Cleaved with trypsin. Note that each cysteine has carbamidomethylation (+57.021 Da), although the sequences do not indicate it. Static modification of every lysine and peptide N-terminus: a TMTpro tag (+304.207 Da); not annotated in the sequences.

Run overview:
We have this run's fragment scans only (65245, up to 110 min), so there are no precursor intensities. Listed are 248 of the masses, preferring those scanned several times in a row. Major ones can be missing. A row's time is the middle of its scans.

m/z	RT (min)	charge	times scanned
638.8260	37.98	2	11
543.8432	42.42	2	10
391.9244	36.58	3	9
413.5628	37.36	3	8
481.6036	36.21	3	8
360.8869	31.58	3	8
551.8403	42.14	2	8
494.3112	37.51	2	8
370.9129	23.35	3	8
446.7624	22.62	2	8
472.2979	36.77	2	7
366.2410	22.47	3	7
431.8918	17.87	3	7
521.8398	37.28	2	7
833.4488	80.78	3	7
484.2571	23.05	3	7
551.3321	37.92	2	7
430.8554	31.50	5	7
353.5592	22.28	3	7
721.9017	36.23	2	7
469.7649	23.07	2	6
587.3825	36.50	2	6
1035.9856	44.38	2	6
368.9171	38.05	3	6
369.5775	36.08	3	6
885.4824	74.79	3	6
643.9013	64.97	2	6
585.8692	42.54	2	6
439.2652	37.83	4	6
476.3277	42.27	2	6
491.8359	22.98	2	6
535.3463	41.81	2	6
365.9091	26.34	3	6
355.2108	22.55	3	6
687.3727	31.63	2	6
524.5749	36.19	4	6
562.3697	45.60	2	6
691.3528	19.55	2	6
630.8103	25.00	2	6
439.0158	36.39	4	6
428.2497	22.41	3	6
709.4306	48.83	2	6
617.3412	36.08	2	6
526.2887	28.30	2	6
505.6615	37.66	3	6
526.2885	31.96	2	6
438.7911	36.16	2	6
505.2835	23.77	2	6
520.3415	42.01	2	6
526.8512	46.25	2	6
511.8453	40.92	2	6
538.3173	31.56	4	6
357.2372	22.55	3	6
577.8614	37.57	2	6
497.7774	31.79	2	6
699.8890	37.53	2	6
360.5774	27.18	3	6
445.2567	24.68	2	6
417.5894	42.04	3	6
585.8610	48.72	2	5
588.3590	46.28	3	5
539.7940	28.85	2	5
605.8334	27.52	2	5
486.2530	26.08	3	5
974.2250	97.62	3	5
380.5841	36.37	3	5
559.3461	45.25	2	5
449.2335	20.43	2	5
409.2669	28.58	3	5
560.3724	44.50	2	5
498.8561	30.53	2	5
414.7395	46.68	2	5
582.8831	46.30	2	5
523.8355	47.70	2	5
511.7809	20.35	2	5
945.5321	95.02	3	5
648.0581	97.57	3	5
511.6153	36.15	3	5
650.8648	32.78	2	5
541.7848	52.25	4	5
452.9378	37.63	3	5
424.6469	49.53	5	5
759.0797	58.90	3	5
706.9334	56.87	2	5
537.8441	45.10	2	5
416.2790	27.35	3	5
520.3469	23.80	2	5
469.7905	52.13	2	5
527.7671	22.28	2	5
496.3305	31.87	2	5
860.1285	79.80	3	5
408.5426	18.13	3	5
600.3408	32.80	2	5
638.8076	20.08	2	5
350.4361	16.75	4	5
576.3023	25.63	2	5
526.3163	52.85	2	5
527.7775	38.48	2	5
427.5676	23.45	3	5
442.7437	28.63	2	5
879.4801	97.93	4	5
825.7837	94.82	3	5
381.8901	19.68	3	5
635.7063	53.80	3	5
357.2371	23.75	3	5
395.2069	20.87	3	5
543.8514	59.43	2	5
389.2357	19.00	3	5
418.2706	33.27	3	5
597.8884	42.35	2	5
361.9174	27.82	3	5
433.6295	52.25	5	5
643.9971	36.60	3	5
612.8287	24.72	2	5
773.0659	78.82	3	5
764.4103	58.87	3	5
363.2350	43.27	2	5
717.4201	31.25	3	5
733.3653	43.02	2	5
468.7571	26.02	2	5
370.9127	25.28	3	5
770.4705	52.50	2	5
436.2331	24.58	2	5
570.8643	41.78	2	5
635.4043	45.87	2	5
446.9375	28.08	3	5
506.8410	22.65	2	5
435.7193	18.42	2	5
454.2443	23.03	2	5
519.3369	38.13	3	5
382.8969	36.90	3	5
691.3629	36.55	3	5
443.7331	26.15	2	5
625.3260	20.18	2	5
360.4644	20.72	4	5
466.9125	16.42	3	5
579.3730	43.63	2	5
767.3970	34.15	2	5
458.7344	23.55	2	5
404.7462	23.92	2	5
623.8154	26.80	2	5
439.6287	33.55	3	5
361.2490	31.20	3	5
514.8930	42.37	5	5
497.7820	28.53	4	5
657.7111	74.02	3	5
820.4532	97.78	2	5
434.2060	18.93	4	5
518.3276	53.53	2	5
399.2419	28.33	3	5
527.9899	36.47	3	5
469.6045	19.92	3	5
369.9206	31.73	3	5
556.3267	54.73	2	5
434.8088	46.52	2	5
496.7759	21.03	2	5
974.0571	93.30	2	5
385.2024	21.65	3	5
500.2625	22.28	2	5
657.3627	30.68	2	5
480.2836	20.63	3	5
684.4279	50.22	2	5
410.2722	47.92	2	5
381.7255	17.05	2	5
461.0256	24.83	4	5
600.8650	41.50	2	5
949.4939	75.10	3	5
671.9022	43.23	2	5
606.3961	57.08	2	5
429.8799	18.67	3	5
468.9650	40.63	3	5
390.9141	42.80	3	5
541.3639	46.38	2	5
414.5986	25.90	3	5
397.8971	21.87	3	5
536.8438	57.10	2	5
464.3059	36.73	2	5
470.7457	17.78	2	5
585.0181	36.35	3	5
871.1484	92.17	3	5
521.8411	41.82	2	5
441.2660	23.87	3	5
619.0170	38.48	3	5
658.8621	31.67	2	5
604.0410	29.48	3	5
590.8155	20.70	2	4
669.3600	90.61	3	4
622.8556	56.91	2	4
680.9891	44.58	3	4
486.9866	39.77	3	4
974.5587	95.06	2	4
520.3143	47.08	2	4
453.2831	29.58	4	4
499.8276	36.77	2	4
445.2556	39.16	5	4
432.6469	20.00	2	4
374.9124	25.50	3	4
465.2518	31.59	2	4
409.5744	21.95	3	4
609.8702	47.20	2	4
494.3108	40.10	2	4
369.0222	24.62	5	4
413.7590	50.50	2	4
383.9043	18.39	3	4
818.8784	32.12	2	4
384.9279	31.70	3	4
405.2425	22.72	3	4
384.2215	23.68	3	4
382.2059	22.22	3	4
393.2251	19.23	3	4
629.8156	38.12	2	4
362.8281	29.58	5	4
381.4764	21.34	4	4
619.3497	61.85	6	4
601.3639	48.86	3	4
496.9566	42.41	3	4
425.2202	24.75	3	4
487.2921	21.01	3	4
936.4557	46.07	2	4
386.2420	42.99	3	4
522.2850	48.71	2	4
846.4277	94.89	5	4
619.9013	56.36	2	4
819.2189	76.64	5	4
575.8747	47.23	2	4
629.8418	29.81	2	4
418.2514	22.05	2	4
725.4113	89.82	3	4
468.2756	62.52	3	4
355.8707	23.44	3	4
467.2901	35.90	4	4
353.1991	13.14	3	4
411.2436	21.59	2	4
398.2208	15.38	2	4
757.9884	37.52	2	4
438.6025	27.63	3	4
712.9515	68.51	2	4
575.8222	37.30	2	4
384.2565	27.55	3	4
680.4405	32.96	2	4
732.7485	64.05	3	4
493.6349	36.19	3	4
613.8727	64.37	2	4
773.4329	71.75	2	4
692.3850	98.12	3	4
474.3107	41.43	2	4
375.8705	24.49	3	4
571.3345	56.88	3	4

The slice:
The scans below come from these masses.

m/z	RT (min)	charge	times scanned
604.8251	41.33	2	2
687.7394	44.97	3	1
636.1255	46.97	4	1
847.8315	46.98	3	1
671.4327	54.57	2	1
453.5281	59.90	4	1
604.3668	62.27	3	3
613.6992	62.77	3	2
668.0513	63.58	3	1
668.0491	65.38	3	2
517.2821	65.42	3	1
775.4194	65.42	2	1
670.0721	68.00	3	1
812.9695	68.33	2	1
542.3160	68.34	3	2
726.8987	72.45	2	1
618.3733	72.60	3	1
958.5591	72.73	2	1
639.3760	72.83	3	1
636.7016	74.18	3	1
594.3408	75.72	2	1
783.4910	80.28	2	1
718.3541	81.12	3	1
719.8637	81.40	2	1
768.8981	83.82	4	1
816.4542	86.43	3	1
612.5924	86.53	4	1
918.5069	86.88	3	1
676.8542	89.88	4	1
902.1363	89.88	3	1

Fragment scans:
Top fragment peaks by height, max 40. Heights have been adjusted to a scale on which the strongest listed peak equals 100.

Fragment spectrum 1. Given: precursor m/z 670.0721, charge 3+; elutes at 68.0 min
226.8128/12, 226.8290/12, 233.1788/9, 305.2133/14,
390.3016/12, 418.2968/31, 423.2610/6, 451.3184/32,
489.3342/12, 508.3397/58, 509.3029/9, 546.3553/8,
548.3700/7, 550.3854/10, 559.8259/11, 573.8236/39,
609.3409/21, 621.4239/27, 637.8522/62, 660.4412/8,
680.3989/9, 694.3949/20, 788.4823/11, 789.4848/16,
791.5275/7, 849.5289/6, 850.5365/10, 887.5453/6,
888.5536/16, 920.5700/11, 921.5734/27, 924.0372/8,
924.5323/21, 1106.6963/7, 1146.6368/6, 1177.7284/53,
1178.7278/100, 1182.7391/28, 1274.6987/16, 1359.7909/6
Marked peaks: 451.3184 (y(1)+ +K), 508.3397 (y(2)+ +G), 621.4239 (y(3)+ +L), 791.5275 (y(5)+ +GL), 423.2610 (b(5)++), 509.3029 (b(7)++ +AT), 1146.6368 (b(8)+ +E), 573.8236 (b(8)++), 609.3409 (b(9)++ +A), 1274.6987 (b(10)+ +G), 637.8522 (b(10)++), 694.3949 (b(11)++ +L), 305.2133 (intact tag)
Putative IDs:
- RAIAEATEAGLLGK (0.99)
Probable co-eluting peptide: IAGLEVK, charge 2, m/z 669.43; its peaks: 489.3342 (b(2)+), 546.3553 (b(3)+), 550.3854 (y(2)+), 788.4823 (b(5)+), 849.5289 (y(5)+), 887.5453 (b(6)+), 920.5700 (y(6)+)

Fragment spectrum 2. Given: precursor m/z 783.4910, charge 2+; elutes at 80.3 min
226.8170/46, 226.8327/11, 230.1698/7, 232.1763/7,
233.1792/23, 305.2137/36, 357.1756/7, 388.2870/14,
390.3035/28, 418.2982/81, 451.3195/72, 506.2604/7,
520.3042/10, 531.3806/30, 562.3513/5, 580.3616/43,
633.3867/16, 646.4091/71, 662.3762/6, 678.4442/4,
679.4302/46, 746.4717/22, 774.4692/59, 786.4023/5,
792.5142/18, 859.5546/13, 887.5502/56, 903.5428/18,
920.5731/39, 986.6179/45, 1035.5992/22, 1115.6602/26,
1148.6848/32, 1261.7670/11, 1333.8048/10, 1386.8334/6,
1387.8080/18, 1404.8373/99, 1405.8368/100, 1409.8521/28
Marked peaks: 451.3195 (y(1)+ +K), 580.3616 (y(2)+ +E), 679.4302 (y(3)+ +V), 792.5142 (y(4)+ +L), 920.5731 (y(5)+ +Q), 1035.5992 (y(6)+ +D), 1148.6848 (y(7)+ +I), 418.2982 (b(1)+ +I), 531.3806 (b(2)+ +I), 646.4091 (b(3)+ +D), 774.4692 (b(4)+ +Q), 887.5502 (b(5)+ +L), 986.6179 (b(6)+ +V), 1115.6602 (b(7)+ +E), 562.3513 (y(2)-H2O+), 903.5428 (y(5)-NH3+), 390.3035 (a(1)+), 357.1756 (internal IDQ), 305.2137 (intact tag)
Putative IDs:
- IIDQLVEK (0.99)
Probable co-eluting peptide: NTLLLSSTDKQVNDIAENIK, charge 4, m/z 782.95; its peaks: 520.3042 (b(2)+), 633.3867 (b(3)+), 678.4442 (y(3)+), 746.4717 (b(4)+), 859.5546 (b(5)+)

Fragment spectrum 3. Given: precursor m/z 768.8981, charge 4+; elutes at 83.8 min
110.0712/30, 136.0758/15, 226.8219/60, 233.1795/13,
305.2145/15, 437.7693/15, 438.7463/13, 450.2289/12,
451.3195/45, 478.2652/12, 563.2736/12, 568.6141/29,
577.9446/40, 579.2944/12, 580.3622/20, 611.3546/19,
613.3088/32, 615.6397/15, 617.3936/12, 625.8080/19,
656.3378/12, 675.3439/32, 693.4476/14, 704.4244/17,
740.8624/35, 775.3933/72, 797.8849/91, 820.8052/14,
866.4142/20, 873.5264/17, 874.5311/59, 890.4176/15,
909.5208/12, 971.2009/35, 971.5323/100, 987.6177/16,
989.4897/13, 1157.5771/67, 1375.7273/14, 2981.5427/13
Marked peaks: 451.3195 (y(1)+ +K), 580.3622 (y(2)+ +E), 693.4476 (y(3)+ +L), 909.5208 (y(5)+ +TD), 438.7463 (b(5)++), 625.8080 (b(8)++ +MDQ), 675.3439 (b(9)++ +V), 740.8624 (b(10)++ +M), 797.8849 (b(11)++ +N), 866.4142 (b(12)++ +H), 577.9446 (b(12)+++), 615.6397 (b(13)+++ +L), 110.0712 (imm H), 305.2145 (intact tag)
Putative IDs:
- SNRVDMDQVMNHLFATTDLEK (0.99)
Probable co-eluting peptide: QIASLGIYPAVDPLDSTSR, charge 3, m/z 769.76; its peaks: 450.2289 (y(4)+), 617.3936 (b(3)+), 704.4244 (b(4)+), 775.3933 (y(7)+), 874.5311 (b(6)+), 890.4176 (y(8)+), 987.6177 (b(7)+), 989.4897 (y(9)+), 1157.5771 (y(11)+)

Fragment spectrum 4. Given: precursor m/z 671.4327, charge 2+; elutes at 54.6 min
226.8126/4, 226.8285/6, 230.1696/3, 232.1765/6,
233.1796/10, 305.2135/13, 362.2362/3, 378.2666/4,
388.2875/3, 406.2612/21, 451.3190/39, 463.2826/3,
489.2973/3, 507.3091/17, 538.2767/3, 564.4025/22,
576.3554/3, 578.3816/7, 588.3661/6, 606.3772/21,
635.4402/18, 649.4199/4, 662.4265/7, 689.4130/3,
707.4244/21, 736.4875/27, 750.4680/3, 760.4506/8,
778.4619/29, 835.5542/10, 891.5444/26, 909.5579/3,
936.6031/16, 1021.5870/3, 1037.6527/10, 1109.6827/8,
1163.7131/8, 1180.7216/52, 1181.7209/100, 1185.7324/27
Marked peaks: 451.3190 (y(1)+ +K), 564.4025 (y(2)+ +L), 635.4402 (y(3)+ +A), 736.4875 (y(4)+ +T), 835.5542 (y(5)+ +V), 936.6031 (y(6)+ +T), 406.2612 (b(1)+ +T), 507.3091 (b(2)+ +T), 606.3772 (b(3)+ +V), 707.4244 (b(4)+ +T), 778.4619 (b(5)+ +A), 891.5444 (b(6)+ +L), 489.2973 (b(2)-H2O+), 588.3661 (b(3)-H2O+), 689.4130 (b(4)-H2O+), 760.4506 (b(5)-H2O+), 378.2666 (a(1)+), 578.3816 (a(3)+), 750.4680 (a(5)+), 662.4265 (precursor-H2O++), 305.2135 (intact tag)
Putative IDs:
- TTVTALK (0.99)

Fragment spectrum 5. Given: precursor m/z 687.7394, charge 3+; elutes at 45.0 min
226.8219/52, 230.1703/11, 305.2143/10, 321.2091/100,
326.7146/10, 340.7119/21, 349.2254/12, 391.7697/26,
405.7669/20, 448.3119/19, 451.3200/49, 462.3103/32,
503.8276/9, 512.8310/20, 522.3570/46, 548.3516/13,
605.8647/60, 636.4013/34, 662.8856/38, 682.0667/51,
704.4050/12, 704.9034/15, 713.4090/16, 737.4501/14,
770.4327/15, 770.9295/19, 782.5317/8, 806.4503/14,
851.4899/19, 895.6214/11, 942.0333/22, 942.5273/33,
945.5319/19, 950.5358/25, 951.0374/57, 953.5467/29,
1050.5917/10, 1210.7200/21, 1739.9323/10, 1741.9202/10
Marked peaks: 451.3200 (y(1)+ +K), 522.3570 (y(2)+ +A), 636.4013 (y(3)+ +N), 737.4501 (y(4)+ +T), 851.4899 (y(5)+ +N), 349.2254 (b(3)++ +RVH), 405.7669 (b(4)++ +L), 462.3103 (b(5)++ +I), 512.8310 (b(6)++ +T), 548.3516 (b(7)++ +A), 1210.7200 (b(8)+ +D), 605.8647 (b(8)++), 662.8856 (b(9)++ +N), 713.4090 (b(10)++ +T), 770.4327 (b(11)++ +N), 340.7119 (b(3)-NH3++), 503.8276 (b(6)-H2O++), 704.4050 (b(10)-H2O++), 704.9034 (b(10)-NH3++), 682.0667 (precursor-NH3+++), 305.2143 (intact tag), 770.9295 (b(11)++ isotope)
Putative IDs:
- RVHLITADNTNAK (0.99)

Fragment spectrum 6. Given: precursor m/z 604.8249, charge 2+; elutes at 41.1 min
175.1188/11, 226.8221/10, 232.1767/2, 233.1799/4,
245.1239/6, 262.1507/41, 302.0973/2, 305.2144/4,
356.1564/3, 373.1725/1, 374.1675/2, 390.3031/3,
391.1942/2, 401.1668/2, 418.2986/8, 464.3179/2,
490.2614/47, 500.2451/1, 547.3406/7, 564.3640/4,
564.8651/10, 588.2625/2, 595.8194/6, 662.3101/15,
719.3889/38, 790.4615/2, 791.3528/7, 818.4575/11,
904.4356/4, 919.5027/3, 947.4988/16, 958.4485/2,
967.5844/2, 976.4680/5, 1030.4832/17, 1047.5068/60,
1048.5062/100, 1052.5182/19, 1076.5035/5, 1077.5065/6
Marked peaks: 175.1188 (y(1)+ +R), 262.1507 (y(2)+ +S), 391.1942 (y(3)+ +E), 490.2614 (y(4)+ +V), 662.3101 (y(6)+ +GD), 791.3528 (y(7)+ +E), 418.2986 (b(1)+ +L), 547.3406 (b(2)+ +E), 719.3889 (b(4)+ +GD), 818.4575 (b(5)+ +V), 947.4988 (b(6)+ +E), 245.1239 (y(2)-NH3+), 374.1675 (y(3)-NH3+), 588.2625 (y(5)-NH3+), 390.3031 (a(1)+), 790.4615 (a(5)+), 919.5027 (a(6)+), 595.8194 (precursor-H2O++), 302.0973 (internal EGD), 401.1668 (internal EGDV), 305.2144 (intact tag)
Putative IDs:
- LEGDVESR (0.99)

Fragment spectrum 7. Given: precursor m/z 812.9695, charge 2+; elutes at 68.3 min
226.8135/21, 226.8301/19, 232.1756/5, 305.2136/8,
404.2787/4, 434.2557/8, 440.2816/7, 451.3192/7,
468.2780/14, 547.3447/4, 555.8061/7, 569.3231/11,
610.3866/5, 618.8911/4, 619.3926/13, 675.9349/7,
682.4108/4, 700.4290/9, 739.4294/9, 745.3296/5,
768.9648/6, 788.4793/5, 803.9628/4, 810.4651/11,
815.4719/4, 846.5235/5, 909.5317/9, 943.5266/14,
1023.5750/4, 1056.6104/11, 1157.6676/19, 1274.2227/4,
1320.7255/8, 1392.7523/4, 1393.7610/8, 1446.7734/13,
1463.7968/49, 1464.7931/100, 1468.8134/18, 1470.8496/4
Marked peaks: 815.4719 (y(7)+), 943.5266 (y(9)+ +GA), 1056.6104 (y(10)+ +L), 1157.6676 (y(11)+ +T), 468.2780 (b(1)+ +Y), 569.3231 (b(2)+ +T), 682.4108 (b(3)+ +L), 739.4294 (b(4)+ +G), 810.4651 (b(5)+ +A), 909.5317 (b(6)+ +V), 1023.5750 (b(7)+ +N), 440.2816 (a(1)+), 803.9628 (precursor-H2O++), 305.2136 (intact tag)
Putative IDs:
- YTLGAVNSVIQR (0.99)

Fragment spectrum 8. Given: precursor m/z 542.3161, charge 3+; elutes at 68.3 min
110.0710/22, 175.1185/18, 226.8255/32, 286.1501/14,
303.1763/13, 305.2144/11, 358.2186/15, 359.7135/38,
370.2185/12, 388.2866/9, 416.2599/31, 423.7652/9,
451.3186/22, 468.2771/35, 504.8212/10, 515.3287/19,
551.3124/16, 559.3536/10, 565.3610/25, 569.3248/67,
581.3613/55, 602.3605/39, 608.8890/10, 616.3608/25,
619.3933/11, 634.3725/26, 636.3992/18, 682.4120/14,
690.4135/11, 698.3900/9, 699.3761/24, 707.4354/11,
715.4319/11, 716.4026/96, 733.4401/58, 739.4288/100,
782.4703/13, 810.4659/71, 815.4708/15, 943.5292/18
The same neutral mass as scan 7, in a different charge state and at about the same time. Shared peaks include that scan's b(1)+, b(2)+, b(3)+, b(4)+, b(5)+, y(7)+ and y(9)+.
Marked peaks: 175.1185 (y(1)+ +R), 303.1763 (y(2)+ +Q), 416.2599 (y(3)+ +I), 515.3287 (y(4)+ +V), 602.3605 (y(5)+ +S), 716.4026 (y(6)+ +N), 815.4708 (y(7)+ +V), 943.5292 (y(9)+ +GA), 468.2771 (b(1)+ +Y), 569.3248 (b(2)+ +T), 682.4120 (b(3)+ +L), 739.4288 (b(4)+ +G), 810.4659 (b(5)+ +A), 286.1501 (y(2)-NH3+), 698.3900 (y(6)-H2O+), 699.3761 (y(6)-NH3+), 551.3124 (b(2)-H2O+), 782.4703 (a(5)+), 305.2144 (intact tag)
Putative IDs:
- YTLGAVNSVIQR (0.99)
Probable co-eluting peptide: EISVLAAANK, charge 3, m/z 542.00; its peaks: 451.3186 (y(1)+), 565.3610 (y(2)+), 634.3725 (b(3)+), 636.3992 (y(3)+), 707.4354 (y(4)+), 733.4401 (b(4)+)

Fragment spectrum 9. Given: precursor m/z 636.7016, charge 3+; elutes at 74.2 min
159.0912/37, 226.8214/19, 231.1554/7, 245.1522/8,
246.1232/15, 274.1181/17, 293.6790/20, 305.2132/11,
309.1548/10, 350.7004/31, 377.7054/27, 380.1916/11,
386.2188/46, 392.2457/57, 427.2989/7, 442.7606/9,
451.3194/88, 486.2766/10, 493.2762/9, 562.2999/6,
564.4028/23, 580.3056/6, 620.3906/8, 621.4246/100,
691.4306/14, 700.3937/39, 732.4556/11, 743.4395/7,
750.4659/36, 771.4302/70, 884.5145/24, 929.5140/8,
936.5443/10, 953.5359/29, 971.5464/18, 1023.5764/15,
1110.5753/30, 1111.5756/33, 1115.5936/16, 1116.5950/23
Marked peaks: no ion series assigned
Putative IDs: none found
Several fragments fit a peptide of similar m/z: SPPNAISWEGLK, charge 3, m/z 636.37; its peaks: 451.3194 (y(1)+), 564.4028 (y(2)+), 621.4246 (y(3)+), 700.3937 (b(4)+), 750.4659 (y(4)+), 771.4302 (b(5)+), 884.5145 (b(6)+), 936.5443 (y(5)+), 971.5464 (b(7)+), 1023.5764 (y(6)+)

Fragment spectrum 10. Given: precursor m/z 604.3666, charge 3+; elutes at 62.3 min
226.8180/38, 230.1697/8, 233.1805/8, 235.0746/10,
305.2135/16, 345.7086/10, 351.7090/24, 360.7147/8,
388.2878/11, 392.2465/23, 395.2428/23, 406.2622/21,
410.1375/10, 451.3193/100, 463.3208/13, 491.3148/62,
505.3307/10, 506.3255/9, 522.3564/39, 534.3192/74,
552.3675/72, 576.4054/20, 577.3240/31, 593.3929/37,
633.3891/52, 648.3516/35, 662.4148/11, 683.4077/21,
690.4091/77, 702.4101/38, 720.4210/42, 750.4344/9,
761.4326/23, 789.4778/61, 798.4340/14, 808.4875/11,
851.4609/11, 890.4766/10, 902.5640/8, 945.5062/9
Marked peaks: 451.3193 (y(1)+ +K), 522.3564 (y(2)+ +A), 593.3929 (y(3)+ +A), 808.4875 (y(6)+ +GSA), 392.2465 (b(1)+ +S), 577.3240 (b(4)+ +AGG), 690.4091 (b(5)+ +I), 789.4778 (b(6)+ +V), 902.5640 (b(7)+ +L), 505.3307 (y(2)-NH3+), 662.4148 (a(5)+), 305.2135 (intact tag)
Putative IDs:
- SAGGIVLTGSAAAK (0.99)
Probable co-eluting peptide: TQVSM[+15.9949]FDMTK, charge 3, m/z 604.66; its peaks: 534.3192 (b(2)+), 552.3675 (y(2)+), 633.3891 (b(3)+), 683.4077 (y(3)+), 720.4210 (b(4)+), 798.4340 (y(4)+), 945.5062 (y(5)+)

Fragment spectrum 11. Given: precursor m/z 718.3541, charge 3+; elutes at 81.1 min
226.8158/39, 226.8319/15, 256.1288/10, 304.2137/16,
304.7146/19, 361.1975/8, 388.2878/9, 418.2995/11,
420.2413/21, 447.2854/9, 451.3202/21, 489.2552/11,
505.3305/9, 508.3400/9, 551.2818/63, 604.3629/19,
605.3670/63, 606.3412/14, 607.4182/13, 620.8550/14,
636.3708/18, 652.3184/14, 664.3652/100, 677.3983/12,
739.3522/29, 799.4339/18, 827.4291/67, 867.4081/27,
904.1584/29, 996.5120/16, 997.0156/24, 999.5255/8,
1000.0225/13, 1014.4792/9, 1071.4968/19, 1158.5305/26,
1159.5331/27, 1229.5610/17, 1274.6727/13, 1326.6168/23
Marked peaks: 361.1975 (y(2)+ +WR), 489.2552 (y(3)+ +Q), 652.3184 (y(4)+ +Y), 739.3522 (y(5)+ +S), 867.4081 (y(6)+ +Q), 1014.4792 (y(7)+ +F), 1071.4968 (y(8)+ +G), 1158.5305 (y(9)+ +S), 1229.5610 (y(10)+ +A), 1326.6168 (y(11)+ +P), 420.2413 (b(1)+ +D), 551.2818 (b(2)+ +M), 664.3652 (b(3)+ +L), 827.4291 (b(4)+ +Y), 636.3708 (a(3)+), 799.4339 (a(4)+), 256.1288 (internal PAS), 1159.5331 (y(9)+ isotope)
Putative IDs:
- DMLYPASGFQSYQWR (0.99)

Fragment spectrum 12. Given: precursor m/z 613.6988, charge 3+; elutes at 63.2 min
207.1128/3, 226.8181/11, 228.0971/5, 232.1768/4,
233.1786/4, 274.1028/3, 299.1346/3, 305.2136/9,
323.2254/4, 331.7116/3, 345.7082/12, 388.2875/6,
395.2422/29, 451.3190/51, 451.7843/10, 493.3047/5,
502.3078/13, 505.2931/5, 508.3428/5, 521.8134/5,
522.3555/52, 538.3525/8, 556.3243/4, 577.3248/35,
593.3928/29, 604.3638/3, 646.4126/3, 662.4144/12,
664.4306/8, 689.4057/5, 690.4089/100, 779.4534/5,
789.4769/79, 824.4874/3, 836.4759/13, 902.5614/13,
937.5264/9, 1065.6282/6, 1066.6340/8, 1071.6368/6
Against scan 10, this peptide measures about 28.00 Da heavier. Shared peaks include that scan's b(4)+, b(5)+, b(6)+, b(7)+, y(1)+, y(2)+ and y(3)+. Moved by the same mass: that scan's y(6)+ to 836.4759.
Marked peaks: 451.3190 (y(1)+ +K), 522.3555 (y(2)+ +A), 593.3928 (y(3)+ +A), 664.4306 (y(4)+ +A), 779.4534 (y(5)+ +S[+27.9949]), 836.4759 (y(6)+ +G), 937.5264 (y(7)+ +T), 577.3248 (b(4)+), 690.4089 (b(5)+ +I), 789.4769 (b(6)+ +V), 902.5614 (b(7)+ +L), 662.4144 (a(5)+), 274.1028 (internal TGS[+27.9949]), 305.2136 (intact tag)
Putative IDs:
- SAGGIVLTGS[+27.9949]AAAK (0.90)

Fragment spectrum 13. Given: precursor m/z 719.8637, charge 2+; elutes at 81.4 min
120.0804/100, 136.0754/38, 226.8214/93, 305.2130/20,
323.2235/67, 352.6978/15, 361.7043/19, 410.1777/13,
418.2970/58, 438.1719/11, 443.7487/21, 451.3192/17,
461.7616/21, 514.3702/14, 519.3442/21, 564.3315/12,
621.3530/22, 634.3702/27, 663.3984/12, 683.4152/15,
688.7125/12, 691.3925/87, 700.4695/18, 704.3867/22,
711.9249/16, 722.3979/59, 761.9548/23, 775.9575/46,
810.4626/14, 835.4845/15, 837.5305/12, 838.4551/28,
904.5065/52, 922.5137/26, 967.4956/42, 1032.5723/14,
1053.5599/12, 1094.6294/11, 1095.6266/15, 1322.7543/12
Marked peaks: 564.3315 (b(3)+ +TGT), 621.3530 (b(4)+ +G), 722.3979 (b(5)+ +T), 835.4845 (b(6)+ +I), 922.5137 (b(7)+ +S), 1053.5599 (b(8)+ +M), 704.3867 (b(5)-H2O+), 904.5065 (b(7)-H2O+), 120.0804 (imm F), 136.0754 (imm Y), 305.2130 (intact tag)
Putative IDs:
- TGTGTISMFGY (0.99)

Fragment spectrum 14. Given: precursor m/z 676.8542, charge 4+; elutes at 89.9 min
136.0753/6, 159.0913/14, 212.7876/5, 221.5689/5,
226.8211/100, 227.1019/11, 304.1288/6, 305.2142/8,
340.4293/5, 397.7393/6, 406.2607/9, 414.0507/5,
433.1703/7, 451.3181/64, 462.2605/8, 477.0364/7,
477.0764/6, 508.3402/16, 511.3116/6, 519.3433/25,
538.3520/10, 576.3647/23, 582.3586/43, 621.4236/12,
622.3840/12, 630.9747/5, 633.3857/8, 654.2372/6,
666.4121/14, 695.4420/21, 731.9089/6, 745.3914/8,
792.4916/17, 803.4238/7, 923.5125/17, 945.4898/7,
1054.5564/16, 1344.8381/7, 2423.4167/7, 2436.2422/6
Marked peaks: 451.3181 (y(1)+ +K), 582.3586 (y(2)+ +M), 695.4420 (y(3)+ +I), 406.2607 (b(1)+ +T), 519.3433 (b(2)+ +I), 666.4121 (b(3)+ +F), 923.5125 (b(5)+ +QE), 1054.5564 (b(6)+ +M), 159.0913 (imm W), 305.2142 (intact tag)
Putative IDs:
- TIFQEMWASGNDPEVIMK (0.90)

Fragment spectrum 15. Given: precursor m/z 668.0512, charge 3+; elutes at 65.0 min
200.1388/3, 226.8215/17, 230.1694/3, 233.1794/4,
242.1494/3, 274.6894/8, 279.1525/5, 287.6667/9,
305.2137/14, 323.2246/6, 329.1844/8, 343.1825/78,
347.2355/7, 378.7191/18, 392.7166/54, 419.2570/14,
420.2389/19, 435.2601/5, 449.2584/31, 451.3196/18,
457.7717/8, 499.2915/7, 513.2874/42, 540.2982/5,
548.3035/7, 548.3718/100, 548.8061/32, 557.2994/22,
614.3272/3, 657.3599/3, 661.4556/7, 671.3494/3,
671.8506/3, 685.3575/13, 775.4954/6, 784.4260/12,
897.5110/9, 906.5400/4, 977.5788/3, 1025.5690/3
Marked peaks: 451.3196 (y(1)+ +K), 548.3718 (y(2)+ +P), 274.6894 (y(2)++), 661.4556 (y(3)+ +L), 775.4954 (y(4)+ +N), 906.5400 (y(5)+ +M), 977.5788 (y(6)+ +A), 420.2389 (b(1)+ +N[+0.9840]), 557.2994 (b(2)+ +H), 279.1525 (b(2)++), 685.3575 (b(3)+ +Q), 343.1825 (b(3)++), 784.4260 (b(4)+ +V), 392.7166 (b(4)++), 897.5110 (b(5)+ +L), 449.2584 (b(5)++), 1025.5690 (b(6)+ +Q), 513.2874 (b(6)++), 548.8061 (b(7)++ +A), 614.3272 (b(8)++ +M), 671.3494 (b(9)++ +N), 540.2982 (b(7)-NH3++), 657.3599 (a(3)+), 242.1494 (internal LQ), 305.2137 (intact tag), 671.8506 (b(9)++ isotope)
Putative IDs:
- N[+0.9840]HQVLQAMNLPK (0.95)

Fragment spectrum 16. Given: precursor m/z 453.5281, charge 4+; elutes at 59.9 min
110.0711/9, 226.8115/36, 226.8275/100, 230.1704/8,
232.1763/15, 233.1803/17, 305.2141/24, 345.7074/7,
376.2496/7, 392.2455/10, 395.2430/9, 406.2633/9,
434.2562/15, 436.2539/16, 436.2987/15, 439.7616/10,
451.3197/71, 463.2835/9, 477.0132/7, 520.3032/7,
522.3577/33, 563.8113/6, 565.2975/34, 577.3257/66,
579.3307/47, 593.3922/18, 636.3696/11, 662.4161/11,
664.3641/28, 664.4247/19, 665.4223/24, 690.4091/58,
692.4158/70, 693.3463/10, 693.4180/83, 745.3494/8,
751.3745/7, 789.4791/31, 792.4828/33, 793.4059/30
The same neutral mass as scan 10, at another charge, but 2 min earlier. Shared peaks include scan 10's b(1)+, b(4)+, b(5)+, b(6)+, y(1)+, y(2)+ and y(3)+.
Marked peaks: 451.3197 (y(1)+ +K), 522.3577 (y(2)+ +A), 593.3922 (y(3)+ +A), 664.4247 (y(4)+ +A), 392.2455 (b(1)+ +S), 463.2835 (b(2)+ +A), 520.3032 (b(3)+ +G), 577.3257 (b(4)+ +G), 690.4091 (b(5)+ +I), 789.4791 (b(6)+ +V), 662.4161 (a(5)+), 305.2141 (intact tag)
Putative IDs:
- SAGGIVLTGSAAAK (0.99)

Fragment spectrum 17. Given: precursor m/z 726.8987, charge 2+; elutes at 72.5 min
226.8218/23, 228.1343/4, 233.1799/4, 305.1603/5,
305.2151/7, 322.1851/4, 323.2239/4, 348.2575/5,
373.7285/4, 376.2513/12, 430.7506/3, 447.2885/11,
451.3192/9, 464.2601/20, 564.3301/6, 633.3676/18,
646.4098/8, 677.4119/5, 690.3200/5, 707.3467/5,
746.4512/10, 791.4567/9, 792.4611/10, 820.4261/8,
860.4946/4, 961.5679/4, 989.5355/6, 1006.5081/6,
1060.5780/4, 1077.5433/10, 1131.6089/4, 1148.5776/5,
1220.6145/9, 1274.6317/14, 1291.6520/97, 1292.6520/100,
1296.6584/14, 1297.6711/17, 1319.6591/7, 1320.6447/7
Marked peaks: 322.1851 (y(2)+ +FR), 464.2601 (y(4)+ +AA), 707.3467 (y(6)+ +NE), 820.4261 (y(7)+ +I), 1006.5081 (y(8)+ +W), 1077.5433 (y(9)+ +A), 376.2513 (b(1)+ +A), 447.2885 (b(2)+ +A), 633.3676 (b(3)+ +W), 746.4512 (b(4)+ +I), 860.4946 (b(5)+ +N), 989.5355 (b(6)+ +E), 1060.5780 (b(7)+ +A), 1131.6089 (b(8)+ +A), 305.1603 (y(2)-NH3+), 690.3200 (y(6)-NH3+), 348.2575 (a(1)+), 305.2151 (intact tag)
Putative IDs:
- AAWINEAAFR (0.99)

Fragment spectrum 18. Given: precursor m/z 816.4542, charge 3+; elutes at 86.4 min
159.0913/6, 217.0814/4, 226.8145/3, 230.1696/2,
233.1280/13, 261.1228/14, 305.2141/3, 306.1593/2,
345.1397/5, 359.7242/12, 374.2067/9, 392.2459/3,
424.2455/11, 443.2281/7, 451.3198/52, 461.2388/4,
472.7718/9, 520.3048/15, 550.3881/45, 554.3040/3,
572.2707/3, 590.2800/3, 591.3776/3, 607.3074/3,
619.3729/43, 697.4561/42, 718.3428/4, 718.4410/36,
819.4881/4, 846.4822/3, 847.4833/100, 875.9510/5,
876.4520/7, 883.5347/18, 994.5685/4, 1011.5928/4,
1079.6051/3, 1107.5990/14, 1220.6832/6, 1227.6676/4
Marked peaks: 451.3198 (y(1)+ +K), 550.3881 (y(2)+ +V), 697.4561 (y(3)+ +F), 883.5347 (y(4)+ +W), 1011.5928 (y(5)+ +Q), 1227.6676 (y(7)+ +SE), 392.2459 (b(1)+ +S), 520.3048 (b(3)+ +GA), 619.3729 (b(4)+ +V), 718.4410 (b(5)+ +V), 847.4833 (b(6)+ +E), 1107.5990 (b(8)+ +PY), 1220.6832 (b(9)+ +L), 994.5685 (y(5)-NH3+), 591.3776 (a(4)+), 819.4881 (a(6)+), 1079.6051 (a(8)+), 217.0814 (internal SE), 233.1280 (internal PY-CO), 261.1228 (internal PY), 345.1397 (internal SEQ), 374.2067 (internal PYL), 461.2388 (internal PYLS), 590.2800 (internal PYLSE), 718.3428 (internal PYLSEQ), 159.0913 (imm W), 305.2141 (intact tag)
Putative IDs:
- SGAVVEPYLSEQWFVK (0.99)

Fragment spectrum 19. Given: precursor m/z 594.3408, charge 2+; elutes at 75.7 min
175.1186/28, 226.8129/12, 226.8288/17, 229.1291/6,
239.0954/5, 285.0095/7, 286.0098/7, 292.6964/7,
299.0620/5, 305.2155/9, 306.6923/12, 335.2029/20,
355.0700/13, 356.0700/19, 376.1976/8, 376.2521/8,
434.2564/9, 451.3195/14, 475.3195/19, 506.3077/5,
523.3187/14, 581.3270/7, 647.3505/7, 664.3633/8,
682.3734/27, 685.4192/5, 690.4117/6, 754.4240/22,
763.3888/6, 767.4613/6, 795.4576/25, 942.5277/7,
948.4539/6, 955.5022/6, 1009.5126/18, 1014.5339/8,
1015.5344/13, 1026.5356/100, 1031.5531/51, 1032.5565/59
Marked peaks: 175.1186 (y(1)+ +R), 506.3077 (y(4)+ +LFA), 754.4240 (y(6)+ +FT), 434.2564 (b(1)+ +E), 581.3270 (b(2)+ +F), 682.3734 (b(3)+ +T), 795.4576 (b(4)+ +L), 942.5277 (b(5)+ +F), 229.1291 (y(2)-NH3+), 376.1976 (y(3)-NH3+), 664.3633 (b(3)-H2O+), 767.4613 (a(4)+), 305.2155 (intact tag)
Putative IDs:
- EFTLFAR (0.99)

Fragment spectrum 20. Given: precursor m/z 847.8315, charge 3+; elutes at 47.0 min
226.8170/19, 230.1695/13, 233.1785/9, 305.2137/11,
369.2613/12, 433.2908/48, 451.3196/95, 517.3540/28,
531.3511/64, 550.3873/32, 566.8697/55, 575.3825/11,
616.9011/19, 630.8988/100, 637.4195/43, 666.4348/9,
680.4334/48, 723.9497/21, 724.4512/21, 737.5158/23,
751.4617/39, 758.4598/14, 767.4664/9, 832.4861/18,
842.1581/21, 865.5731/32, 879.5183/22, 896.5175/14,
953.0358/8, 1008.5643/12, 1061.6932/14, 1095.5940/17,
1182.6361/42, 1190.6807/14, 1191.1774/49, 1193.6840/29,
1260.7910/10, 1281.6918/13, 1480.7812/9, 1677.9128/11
Marked peaks: 451.3196 (y(1)+ +K), 550.3873 (y(2)+ +V), 637.4195 (y(3)+ +S), 751.4617 (y(4)+ +N), 879.5183 (y(5)+ +Q), 1008.5643 (y(6)+ +E), 1095.5940 (y(7)+ +S), 1182.6361 (y(8)+ +S), 1281.6918 (y(9)+ +V), 1480.7812 (y(11)+ +AQ), 737.5158 (b(1)+ +K), 369.2613 (b(1)++), 865.5731 (b(2)+ +Q), 433.2908 (b(2)++), 1061.6932 (b(4)+ +PV), 531.3511 (b(4)++), 566.8697 (b(5)++ +A), 1260.7910 (b(6)+ +Q), 630.8988 (b(6)++), 680.4334 (b(7)++ +V), 723.9497 (b(8)++ +S), 767.4664 (b(9)++ +S), 953.0358 (b(12)++ +EQN), 758.4598 (b(9)-H2O++), 842.1581 (precursor-NH3+++), 305.2137 (intact tag), 724.4512 (b(8)++ isotope)
Putative IDs:
- KQPVAQVSSEQNSVK (0.99)

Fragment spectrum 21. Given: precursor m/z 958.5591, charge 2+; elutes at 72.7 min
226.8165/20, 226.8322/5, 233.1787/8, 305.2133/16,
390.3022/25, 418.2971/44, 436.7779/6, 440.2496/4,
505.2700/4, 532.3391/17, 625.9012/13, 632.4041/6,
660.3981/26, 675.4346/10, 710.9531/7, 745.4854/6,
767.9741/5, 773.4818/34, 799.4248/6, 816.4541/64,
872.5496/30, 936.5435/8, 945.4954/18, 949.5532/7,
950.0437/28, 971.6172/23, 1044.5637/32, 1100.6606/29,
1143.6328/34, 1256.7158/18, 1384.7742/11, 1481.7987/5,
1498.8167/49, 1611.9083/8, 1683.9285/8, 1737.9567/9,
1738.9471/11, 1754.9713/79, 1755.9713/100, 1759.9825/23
Marked peaks: 505.2700 (y(4)+), 816.4541 (y(7)+ +PTL), 945.4954 (y(8)+ +E), 1044.5637 (y(9)+ +V), 1143.6328 (y(10)+ +V), 1256.7158 (y(11)+ +L), 1384.7742 (y(12)+ +Q), 1498.8167 (y(13)+ +N), 418.2971 (b(1)+ +I), 532.3391 (b(2)+ +N), 660.3981 (b(3)+ +Q), 773.4818 (b(4)+ +L), 872.5496 (b(5)+ +V), 971.6172 (b(6)+ +V), 1100.6606 (b(7)+ +E), 799.4248 (y(7)-NH3+), 1481.7987 (y(13)-NH3+), 390.3022 (a(1)+), 632.4041 (a(3)+), 745.4854 (a(4)+), 949.5532 (precursor-H2O++), 950.0437 (precursor-NH3++), 440.2496 (internal PTLQ), 305.2133 (intact tag)
Putative IDs:
- INQLVVEPTLQTTR (0.99)

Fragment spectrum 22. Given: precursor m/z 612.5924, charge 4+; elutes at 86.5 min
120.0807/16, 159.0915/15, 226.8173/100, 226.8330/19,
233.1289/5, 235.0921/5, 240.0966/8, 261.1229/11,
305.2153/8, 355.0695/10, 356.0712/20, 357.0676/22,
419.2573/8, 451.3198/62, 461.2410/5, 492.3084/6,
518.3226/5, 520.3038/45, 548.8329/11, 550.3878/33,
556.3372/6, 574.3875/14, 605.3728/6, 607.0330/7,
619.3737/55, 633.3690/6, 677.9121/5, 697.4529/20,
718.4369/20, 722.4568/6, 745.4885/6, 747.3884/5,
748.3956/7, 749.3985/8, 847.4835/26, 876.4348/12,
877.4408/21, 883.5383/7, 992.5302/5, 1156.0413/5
The same neutral mass as scan 18, in a different charge state and at about the same time. Shared peaks include scan 18's b(3)+, b(4)+, b(5)+, b(6)+, y(1)+, y(2)+, y(3)+ and y(4)+.
Marked peaks: 451.3198 (y(1)+ +K), 550.3878 (y(2)+ +V), 697.4529 (y(3)+ +F), 883.5383 (y(4)+ +W), 520.3038 (b(3)+ +SGA), 619.3737 (b(4)+ +V), 718.4369 (b(5)+ +V), 847.4835 (b(6)+ +E), 492.3084 (a(3)+), 233.1289 (internal PY-CO), 261.1229 (internal PY), 461.2410 (internal PYLS), 120.0807 (imm F), 159.0915 (imm W), 305.2153 (intact tag)
Putative IDs:
- SGAVVEPYLSEQWFVK (0.99)

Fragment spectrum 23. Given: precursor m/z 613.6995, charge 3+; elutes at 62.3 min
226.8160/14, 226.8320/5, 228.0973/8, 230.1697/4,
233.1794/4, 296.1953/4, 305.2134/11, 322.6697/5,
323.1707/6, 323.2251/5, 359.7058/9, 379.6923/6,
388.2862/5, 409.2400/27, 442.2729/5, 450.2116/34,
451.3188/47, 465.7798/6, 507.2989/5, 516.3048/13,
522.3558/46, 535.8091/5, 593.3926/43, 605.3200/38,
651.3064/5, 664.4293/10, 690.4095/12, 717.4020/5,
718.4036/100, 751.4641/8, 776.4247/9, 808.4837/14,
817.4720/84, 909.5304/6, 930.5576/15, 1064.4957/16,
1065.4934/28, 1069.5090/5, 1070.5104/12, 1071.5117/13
The same precursor as scan 12. A modification may sit on another residue here, which would move the fragments between the two sites. The peaks in common include that scan's y(1)+, y(2)+, y(3)+ and y(4)+.
Marked peaks: 451.3188 (y(1)+ +K), 522.3558 (y(2)+ +A), 593.3926 (y(3)+ +A), 664.4293 (y(4)+ +A), 751.4641 (y(5)+ +S), 808.4837 (y(6)+ +G), 909.5304 (y(7)+ +T), 605.3200 (b(4)+), 718.4036 (b(5)+ +I), 817.4720 (b(6)+ +V), 930.5576 (b(7)+ +L), 690.4095 (a(5)+), 305.2134 (intact tag)
Putative IDs:
- S[+27.9949]AGGIVLTGSAAAK (0.85)

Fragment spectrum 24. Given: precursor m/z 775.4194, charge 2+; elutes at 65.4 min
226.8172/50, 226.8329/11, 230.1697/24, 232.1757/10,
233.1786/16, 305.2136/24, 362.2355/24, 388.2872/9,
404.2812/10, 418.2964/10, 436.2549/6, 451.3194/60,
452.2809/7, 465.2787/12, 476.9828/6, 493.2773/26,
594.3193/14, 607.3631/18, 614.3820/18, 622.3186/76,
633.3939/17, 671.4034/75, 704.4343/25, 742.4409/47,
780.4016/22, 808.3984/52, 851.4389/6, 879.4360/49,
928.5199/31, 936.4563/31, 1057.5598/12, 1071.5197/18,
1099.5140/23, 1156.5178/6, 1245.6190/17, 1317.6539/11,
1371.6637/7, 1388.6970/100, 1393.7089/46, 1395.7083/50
Marked peaks: 451.3194 (y(1)+ +K), 614.3820 (y(2)+ +Y), 671.4034 (y(3)+ +G), 742.4409 (y(4)+ +A), 928.5199 (y(5)+ +W), 1057.5598 (y(6)+ +E), 362.2355 (b(1)+ +G), 493.2773 (b(2)+ +M), 622.3186 (b(3)+ +E), 808.3984 (b(4)+ +W), 879.4360 (b(5)+ +A), 936.4563 (b(6)+ +G), 1099.5140 (b(7)+ +Y), 465.2787 (a(2)+), 594.3193 (a(3)+), 780.4016 (a(4)+), 851.4389 (a(5)+), 1071.5197 (a(7)+), 305.2136 (intact tag)
Putative IDs:
- GMEWAGYK (0.99)

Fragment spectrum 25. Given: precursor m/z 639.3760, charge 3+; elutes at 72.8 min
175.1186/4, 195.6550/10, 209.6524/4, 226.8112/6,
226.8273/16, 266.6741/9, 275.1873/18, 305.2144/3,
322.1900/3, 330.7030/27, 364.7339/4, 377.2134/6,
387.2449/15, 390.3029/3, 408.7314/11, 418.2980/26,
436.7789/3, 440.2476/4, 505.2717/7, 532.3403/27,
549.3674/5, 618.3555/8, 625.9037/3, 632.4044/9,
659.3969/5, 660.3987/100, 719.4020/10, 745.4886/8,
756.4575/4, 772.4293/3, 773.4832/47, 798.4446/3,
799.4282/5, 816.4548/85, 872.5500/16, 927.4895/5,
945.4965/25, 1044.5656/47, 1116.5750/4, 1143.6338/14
Same neutral mass as scan 21, in a different charge state and at about the same time. The peaks in common include scan 21's b(3)+, b(4)+, b(5)+, y(4)+, y(7)+, y(8)+, y(9)+ and y(10)+.
Marked peaks: 175.1186 (y(1)+ +R), 377.2134 (y(3)+ +TT), 505.2717 (y(4)+ +Q), 618.3555 (y(5)+ +L), 719.4020 (y(6)+ +T), 816.4548 (y(7)+ +P), 408.7314 (y(7)++), 945.4965 (y(8)+ +E), 1044.5656 (y(9)+ +V), 1143.6338 (y(10)+ +V), 418.2980 (b(1)+ +I), 532.3403 (b(2)+ +N), 660.3987 (b(3)+ +Q), 773.4832 (b(4)+ +L), 872.5500 (b(5)+ +V), 798.4446 (y(7)-H2O+), 799.4282 (y(7)-NH3+), 927.4895 (y(8)-H2O+), 756.4575 (b(4)-NH3+), 390.3029 (a(1)+), 632.4044 (a(3)+), 745.4886 (a(4)+), 440.2476 (internal PTLQ), 305.2144 (intact tag)
Putative IDs:
- INQLVVEPTLQTTR (0.99)

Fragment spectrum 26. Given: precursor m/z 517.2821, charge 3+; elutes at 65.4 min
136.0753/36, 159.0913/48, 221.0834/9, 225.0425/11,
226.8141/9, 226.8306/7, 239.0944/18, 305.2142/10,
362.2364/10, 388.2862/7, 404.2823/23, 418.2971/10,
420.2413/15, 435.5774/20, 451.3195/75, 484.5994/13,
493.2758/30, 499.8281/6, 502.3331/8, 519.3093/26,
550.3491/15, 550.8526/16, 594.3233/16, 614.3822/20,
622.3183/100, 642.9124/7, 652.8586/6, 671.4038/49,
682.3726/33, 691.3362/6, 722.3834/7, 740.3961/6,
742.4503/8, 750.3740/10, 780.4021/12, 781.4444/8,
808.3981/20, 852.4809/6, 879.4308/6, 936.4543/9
The same neutral mass as scan 24, in a different charge state and at about the same time. Recurring here: that scan's b(2)+, b(3)+, b(4)+, b(5)+, b(6)+, y(1)+, y(2)+ and y(3)+.
Marked peaks: 451.3195 (y(1)+ +K), 614.3822 (y(2)+ +Y), 671.4038 (y(3)+ +G), 362.2364 (b(1)+ +G), 493.2758 (b(2)+ +M), 622.3183 (b(3)+ +E), 808.3981 (b(4)+ +W), 879.4308 (b(5)+ +A), 936.4543 (b(6)+ +G), 594.3233 (a(3)+), 780.4021 (a(4)+), 136.0753 (imm Y), 159.0913 (imm W), 305.2142 (intact tag)
Putative IDs:
- GMEWAGYK (0.99)

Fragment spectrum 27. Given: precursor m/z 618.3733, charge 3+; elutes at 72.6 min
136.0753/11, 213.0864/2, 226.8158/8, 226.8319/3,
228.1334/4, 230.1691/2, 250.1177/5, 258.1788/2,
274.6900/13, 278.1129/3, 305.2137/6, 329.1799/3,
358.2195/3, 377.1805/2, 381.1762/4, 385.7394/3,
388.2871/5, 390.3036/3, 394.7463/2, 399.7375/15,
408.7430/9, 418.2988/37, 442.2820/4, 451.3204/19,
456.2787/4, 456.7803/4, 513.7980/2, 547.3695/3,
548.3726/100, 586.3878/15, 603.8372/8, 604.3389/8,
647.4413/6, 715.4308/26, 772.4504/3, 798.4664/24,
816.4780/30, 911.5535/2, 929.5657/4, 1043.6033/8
Marked peaks: 451.3204 (y(1)+ +K), 548.3726 (y(2)+ +P), 274.6900 (y(2)++), 647.4413 (y(3)+ +V), 418.2988 (b(1)+ +L), 586.3878 (b(3)+ +PA), 715.4308 (b(4)+ +E), 816.4780 (b(5)+ +T), 929.5657 (b(6)+ +I), 1043.6033 (b(7)+ +N), 798.4664 (b(5)-H2O+), 911.5535 (b(6)-H2O+), 390.3036 (a(1)+), 228.1334 (internal IN), 250.1177 (internal NY-CO), 278.1129 (internal NY), 329.1799 (internal TIN), 377.1805 (internal NYV), 136.0753 (imm Y), 305.2137 (intact tag)
Putative IDs:
- LPAETINYVPK (0.99)

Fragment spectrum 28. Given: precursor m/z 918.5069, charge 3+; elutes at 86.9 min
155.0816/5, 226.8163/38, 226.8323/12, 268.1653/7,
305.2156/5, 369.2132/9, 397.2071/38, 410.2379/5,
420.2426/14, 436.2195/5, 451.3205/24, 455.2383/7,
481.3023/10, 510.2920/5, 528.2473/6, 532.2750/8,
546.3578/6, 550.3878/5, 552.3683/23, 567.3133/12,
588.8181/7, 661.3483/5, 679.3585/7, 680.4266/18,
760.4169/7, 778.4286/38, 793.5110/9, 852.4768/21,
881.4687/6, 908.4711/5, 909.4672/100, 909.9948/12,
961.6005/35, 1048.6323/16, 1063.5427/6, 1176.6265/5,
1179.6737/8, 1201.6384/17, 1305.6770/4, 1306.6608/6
Marked peaks: 451.3205 (y(1)+ +K), 552.3683 (y(2)+ +T), 680.4266 (y(3)+ +Q), 793.5110 (y(4)+ +L), 961.6005 (y(6)+ +PA), 481.3023 (y(6)++), 1048.6323 (y(7)+ +S), 1179.6737 (y(8)+ +M), 420.2426 (b(1)+ +N[+0.9840]), 679.3585 (b(4)+ +GTT), 778.4286 (b(5)+ +V), 909.4672 (b(6)+ +M), 1063.5427 (b(8)+ +PG), 1176.6265 (b(9)+ +L), 1305.6770 (b(10)+ +E), 661.3483 (b(4)-H2O+), 760.4169 (b(5)-H2O+), 881.4687 (a(6)+), 155.0816 (internal PG), 268.1653 (internal PGL), 369.2132 (internal SPAL), 397.2071 (internal PGLE), 410.2379 (internal PALQ), 510.2920 (internal PGLEL), 567.3133 (internal PGLELG), 305.2156 (intact tag)
Putative IDs:
- N[+0.9840]GTTVMPGLELGVMSPALQTK (0.99)

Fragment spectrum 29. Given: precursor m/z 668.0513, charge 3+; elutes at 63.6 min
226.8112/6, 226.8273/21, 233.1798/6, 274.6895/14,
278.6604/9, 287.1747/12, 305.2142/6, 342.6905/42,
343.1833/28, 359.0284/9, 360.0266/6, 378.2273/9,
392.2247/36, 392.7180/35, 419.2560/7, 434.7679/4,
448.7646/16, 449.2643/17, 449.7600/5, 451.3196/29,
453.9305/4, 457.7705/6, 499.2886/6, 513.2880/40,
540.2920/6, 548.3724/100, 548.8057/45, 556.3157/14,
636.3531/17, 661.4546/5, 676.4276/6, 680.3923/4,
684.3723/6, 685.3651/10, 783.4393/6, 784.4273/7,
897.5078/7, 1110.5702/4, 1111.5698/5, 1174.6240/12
Marked peaks: 451.3196 (y(1)+ +K), 548.3724 (y(2)+ +P), 274.6895 (y(2)++), 661.4546 (y(3)+ +L), 419.2560 (b(1)+ +N), 556.3157 (b(2)+ +H), 278.6604 (b(2)++), 684.3723 (b(3)+ +Q), 342.6905 (b(3)++), 783.4393 (b(4)+ +V), 392.2247 (b(4)++), 448.7646 (b(5)++ +L), 513.2880 (b(6)++ +Q[+0.9840]), 548.8057 (b(7)++ +A), 540.2920 (b(7)-NH3++), 305.2142 (intact tag), 449.2643 (b(5)++ isotope)
Putative IDs:
- NHQVLQ[+0.9840]AMNLPK (0.45)
- NHQ[+0.9840]VLQAMNLPK (0.40)

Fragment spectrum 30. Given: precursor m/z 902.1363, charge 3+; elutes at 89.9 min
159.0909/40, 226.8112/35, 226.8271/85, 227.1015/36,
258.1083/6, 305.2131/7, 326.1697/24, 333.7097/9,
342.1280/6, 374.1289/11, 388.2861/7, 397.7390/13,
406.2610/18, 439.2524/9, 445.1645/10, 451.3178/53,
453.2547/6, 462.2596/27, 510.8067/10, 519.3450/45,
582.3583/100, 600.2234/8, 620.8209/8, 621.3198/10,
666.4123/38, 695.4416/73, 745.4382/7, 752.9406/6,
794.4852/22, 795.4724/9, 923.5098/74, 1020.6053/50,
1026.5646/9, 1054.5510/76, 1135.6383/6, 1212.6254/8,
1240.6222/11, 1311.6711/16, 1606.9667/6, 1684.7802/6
The same neutral mass as scan 14, at another charge and at about the same time. The peaks in common include that scan's b(1)+, b(2)+, b(3)+, b(5)+, b(6)+, y(1)+, y(2)+ and y(3)+.
Marked peaks: 451.3178 (y(1)+ +K), 582.3583 (y(2)+ +M), 695.4416 (y(3)+ +I), 1020.6053 (y(6)+ +PEV), 510.8067 (y(6)++), 1135.6383 (y(7)+ +D), 406.2610 (b(1)+ +T), 519.3450 (b(2)+ +I), 666.4123 (b(3)+ +F), 923.5098 (b(5)+ +QE), 1054.5510 (b(6)+ +M), 1240.6222 (b(7)+ +W), 1311.6711 (b(8)+ +A), 1684.7802 (b(12)+), 1026.5646 (a(6)+), 227.1015 (internal PE), 258.1083 (internal QE), 326.1697 (internal PEV), 342.1280 (internal DPE), 374.1289 (internal SGND), 439.2524 (internal PEVI), 159.0909 (imm W), 305.2131 (intact tag)
Putative IDs:
- TIFQEMWASGNDPEVIMK (0.99)

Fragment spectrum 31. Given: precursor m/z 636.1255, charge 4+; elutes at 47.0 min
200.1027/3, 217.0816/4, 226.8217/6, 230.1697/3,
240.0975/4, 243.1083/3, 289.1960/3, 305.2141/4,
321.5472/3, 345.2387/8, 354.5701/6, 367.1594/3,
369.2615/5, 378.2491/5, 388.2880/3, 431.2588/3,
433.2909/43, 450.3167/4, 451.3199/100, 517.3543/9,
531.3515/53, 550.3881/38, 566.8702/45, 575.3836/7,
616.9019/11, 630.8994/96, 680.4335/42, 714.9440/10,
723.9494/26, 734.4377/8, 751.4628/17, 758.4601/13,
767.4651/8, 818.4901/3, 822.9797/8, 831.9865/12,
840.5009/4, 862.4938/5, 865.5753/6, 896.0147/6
The same neutral mass as scan 20, at another charge and at about the same time. Shared peaks include that scan's b(5)++, b(6)++, b(7)++, b(8)++, b(9)++, y(1)+, y(2)+ and y(4)+.
Marked peaks: 451.3199 (y(1)+ +K), 550.3881 (y(2)+ +V), 751.4628 (y(4)+ +NS), 369.2615 (b(1)++ +K), 865.5753 (b(2)+ +Q), 433.2909 (b(2)++), 531.3515 (b(4)++ +PV), 566.8702 (b(5)++ +A), 630.8994 (b(6)++ +Q), 680.4335 (b(7)++ +V), 723.9494 (b(8)++ +S), 767.4651 (b(9)++ +S), 831.9865 (b(10)++ +E), 896.0147 (b(11)++ +Q), 734.4377 (y(4)-NH3+), 862.4938 (y(5)-NH3+), 431.2588 (y(5)-H2O++), 714.9440 (b(8)-H2O++), 758.4601 (b(9)-H2O++), 822.9797 (b(10)-H2O++), 200.1027 (internal AQ), 217.0816 (internal SE), 243.1083 (internal QN), 305.2141 (intact tag)
Putative IDs:
- KQPVAQVSSEQNSVK (0.99)

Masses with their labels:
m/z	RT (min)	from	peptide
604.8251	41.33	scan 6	LEGDVESR
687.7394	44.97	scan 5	RVHLITADNTNAK
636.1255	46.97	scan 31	KQPVAQVSSEQNSVK
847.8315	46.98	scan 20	KQPVAQVSSEQNSVK
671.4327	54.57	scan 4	TTVTALK
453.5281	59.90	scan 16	SAGGIVLTGSAAAK
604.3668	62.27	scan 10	SAGGIVLTGSAAAK
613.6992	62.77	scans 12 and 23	SAGGIVLTGS[+27.9949]AAAK
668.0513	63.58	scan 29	NHQVLQ[+0.9840]AMNLPK (site uncertain)
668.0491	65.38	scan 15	N[+0.9840]HQVLQAMNLPK
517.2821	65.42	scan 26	GMEWAGYK
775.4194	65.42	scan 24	GMEWAGYK
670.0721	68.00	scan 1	RAIAEATEAGLLGK
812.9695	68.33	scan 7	YTLGAVNSVIQR
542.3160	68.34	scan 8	YTLGAVNSVIQR
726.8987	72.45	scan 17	AAWINEAAFR
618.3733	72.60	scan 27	LPAETINYVPK
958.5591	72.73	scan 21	INQLVVEPTLQTTR
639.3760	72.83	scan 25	INQLVVEPTLQTTR
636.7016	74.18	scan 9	not assigned
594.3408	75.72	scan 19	EFTLFAR
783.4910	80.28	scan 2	IIDQLVEK
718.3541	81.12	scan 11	DMLYPASGFQSYQWR
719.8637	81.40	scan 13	TGTGTISMFGY
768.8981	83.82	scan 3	SNRVDMDQVMNHLFATTDLEK
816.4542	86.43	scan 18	SGAVVEPYLSEQWFVK
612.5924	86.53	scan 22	SGAVVEPYLSEQWFVK
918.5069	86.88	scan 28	N[+0.9840]GTTVMPGLELGVMSPALQTK
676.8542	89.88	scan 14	TIFQEMWASGNDPEVIMK
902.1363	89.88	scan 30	TIFQEMWASGNDPEVIMK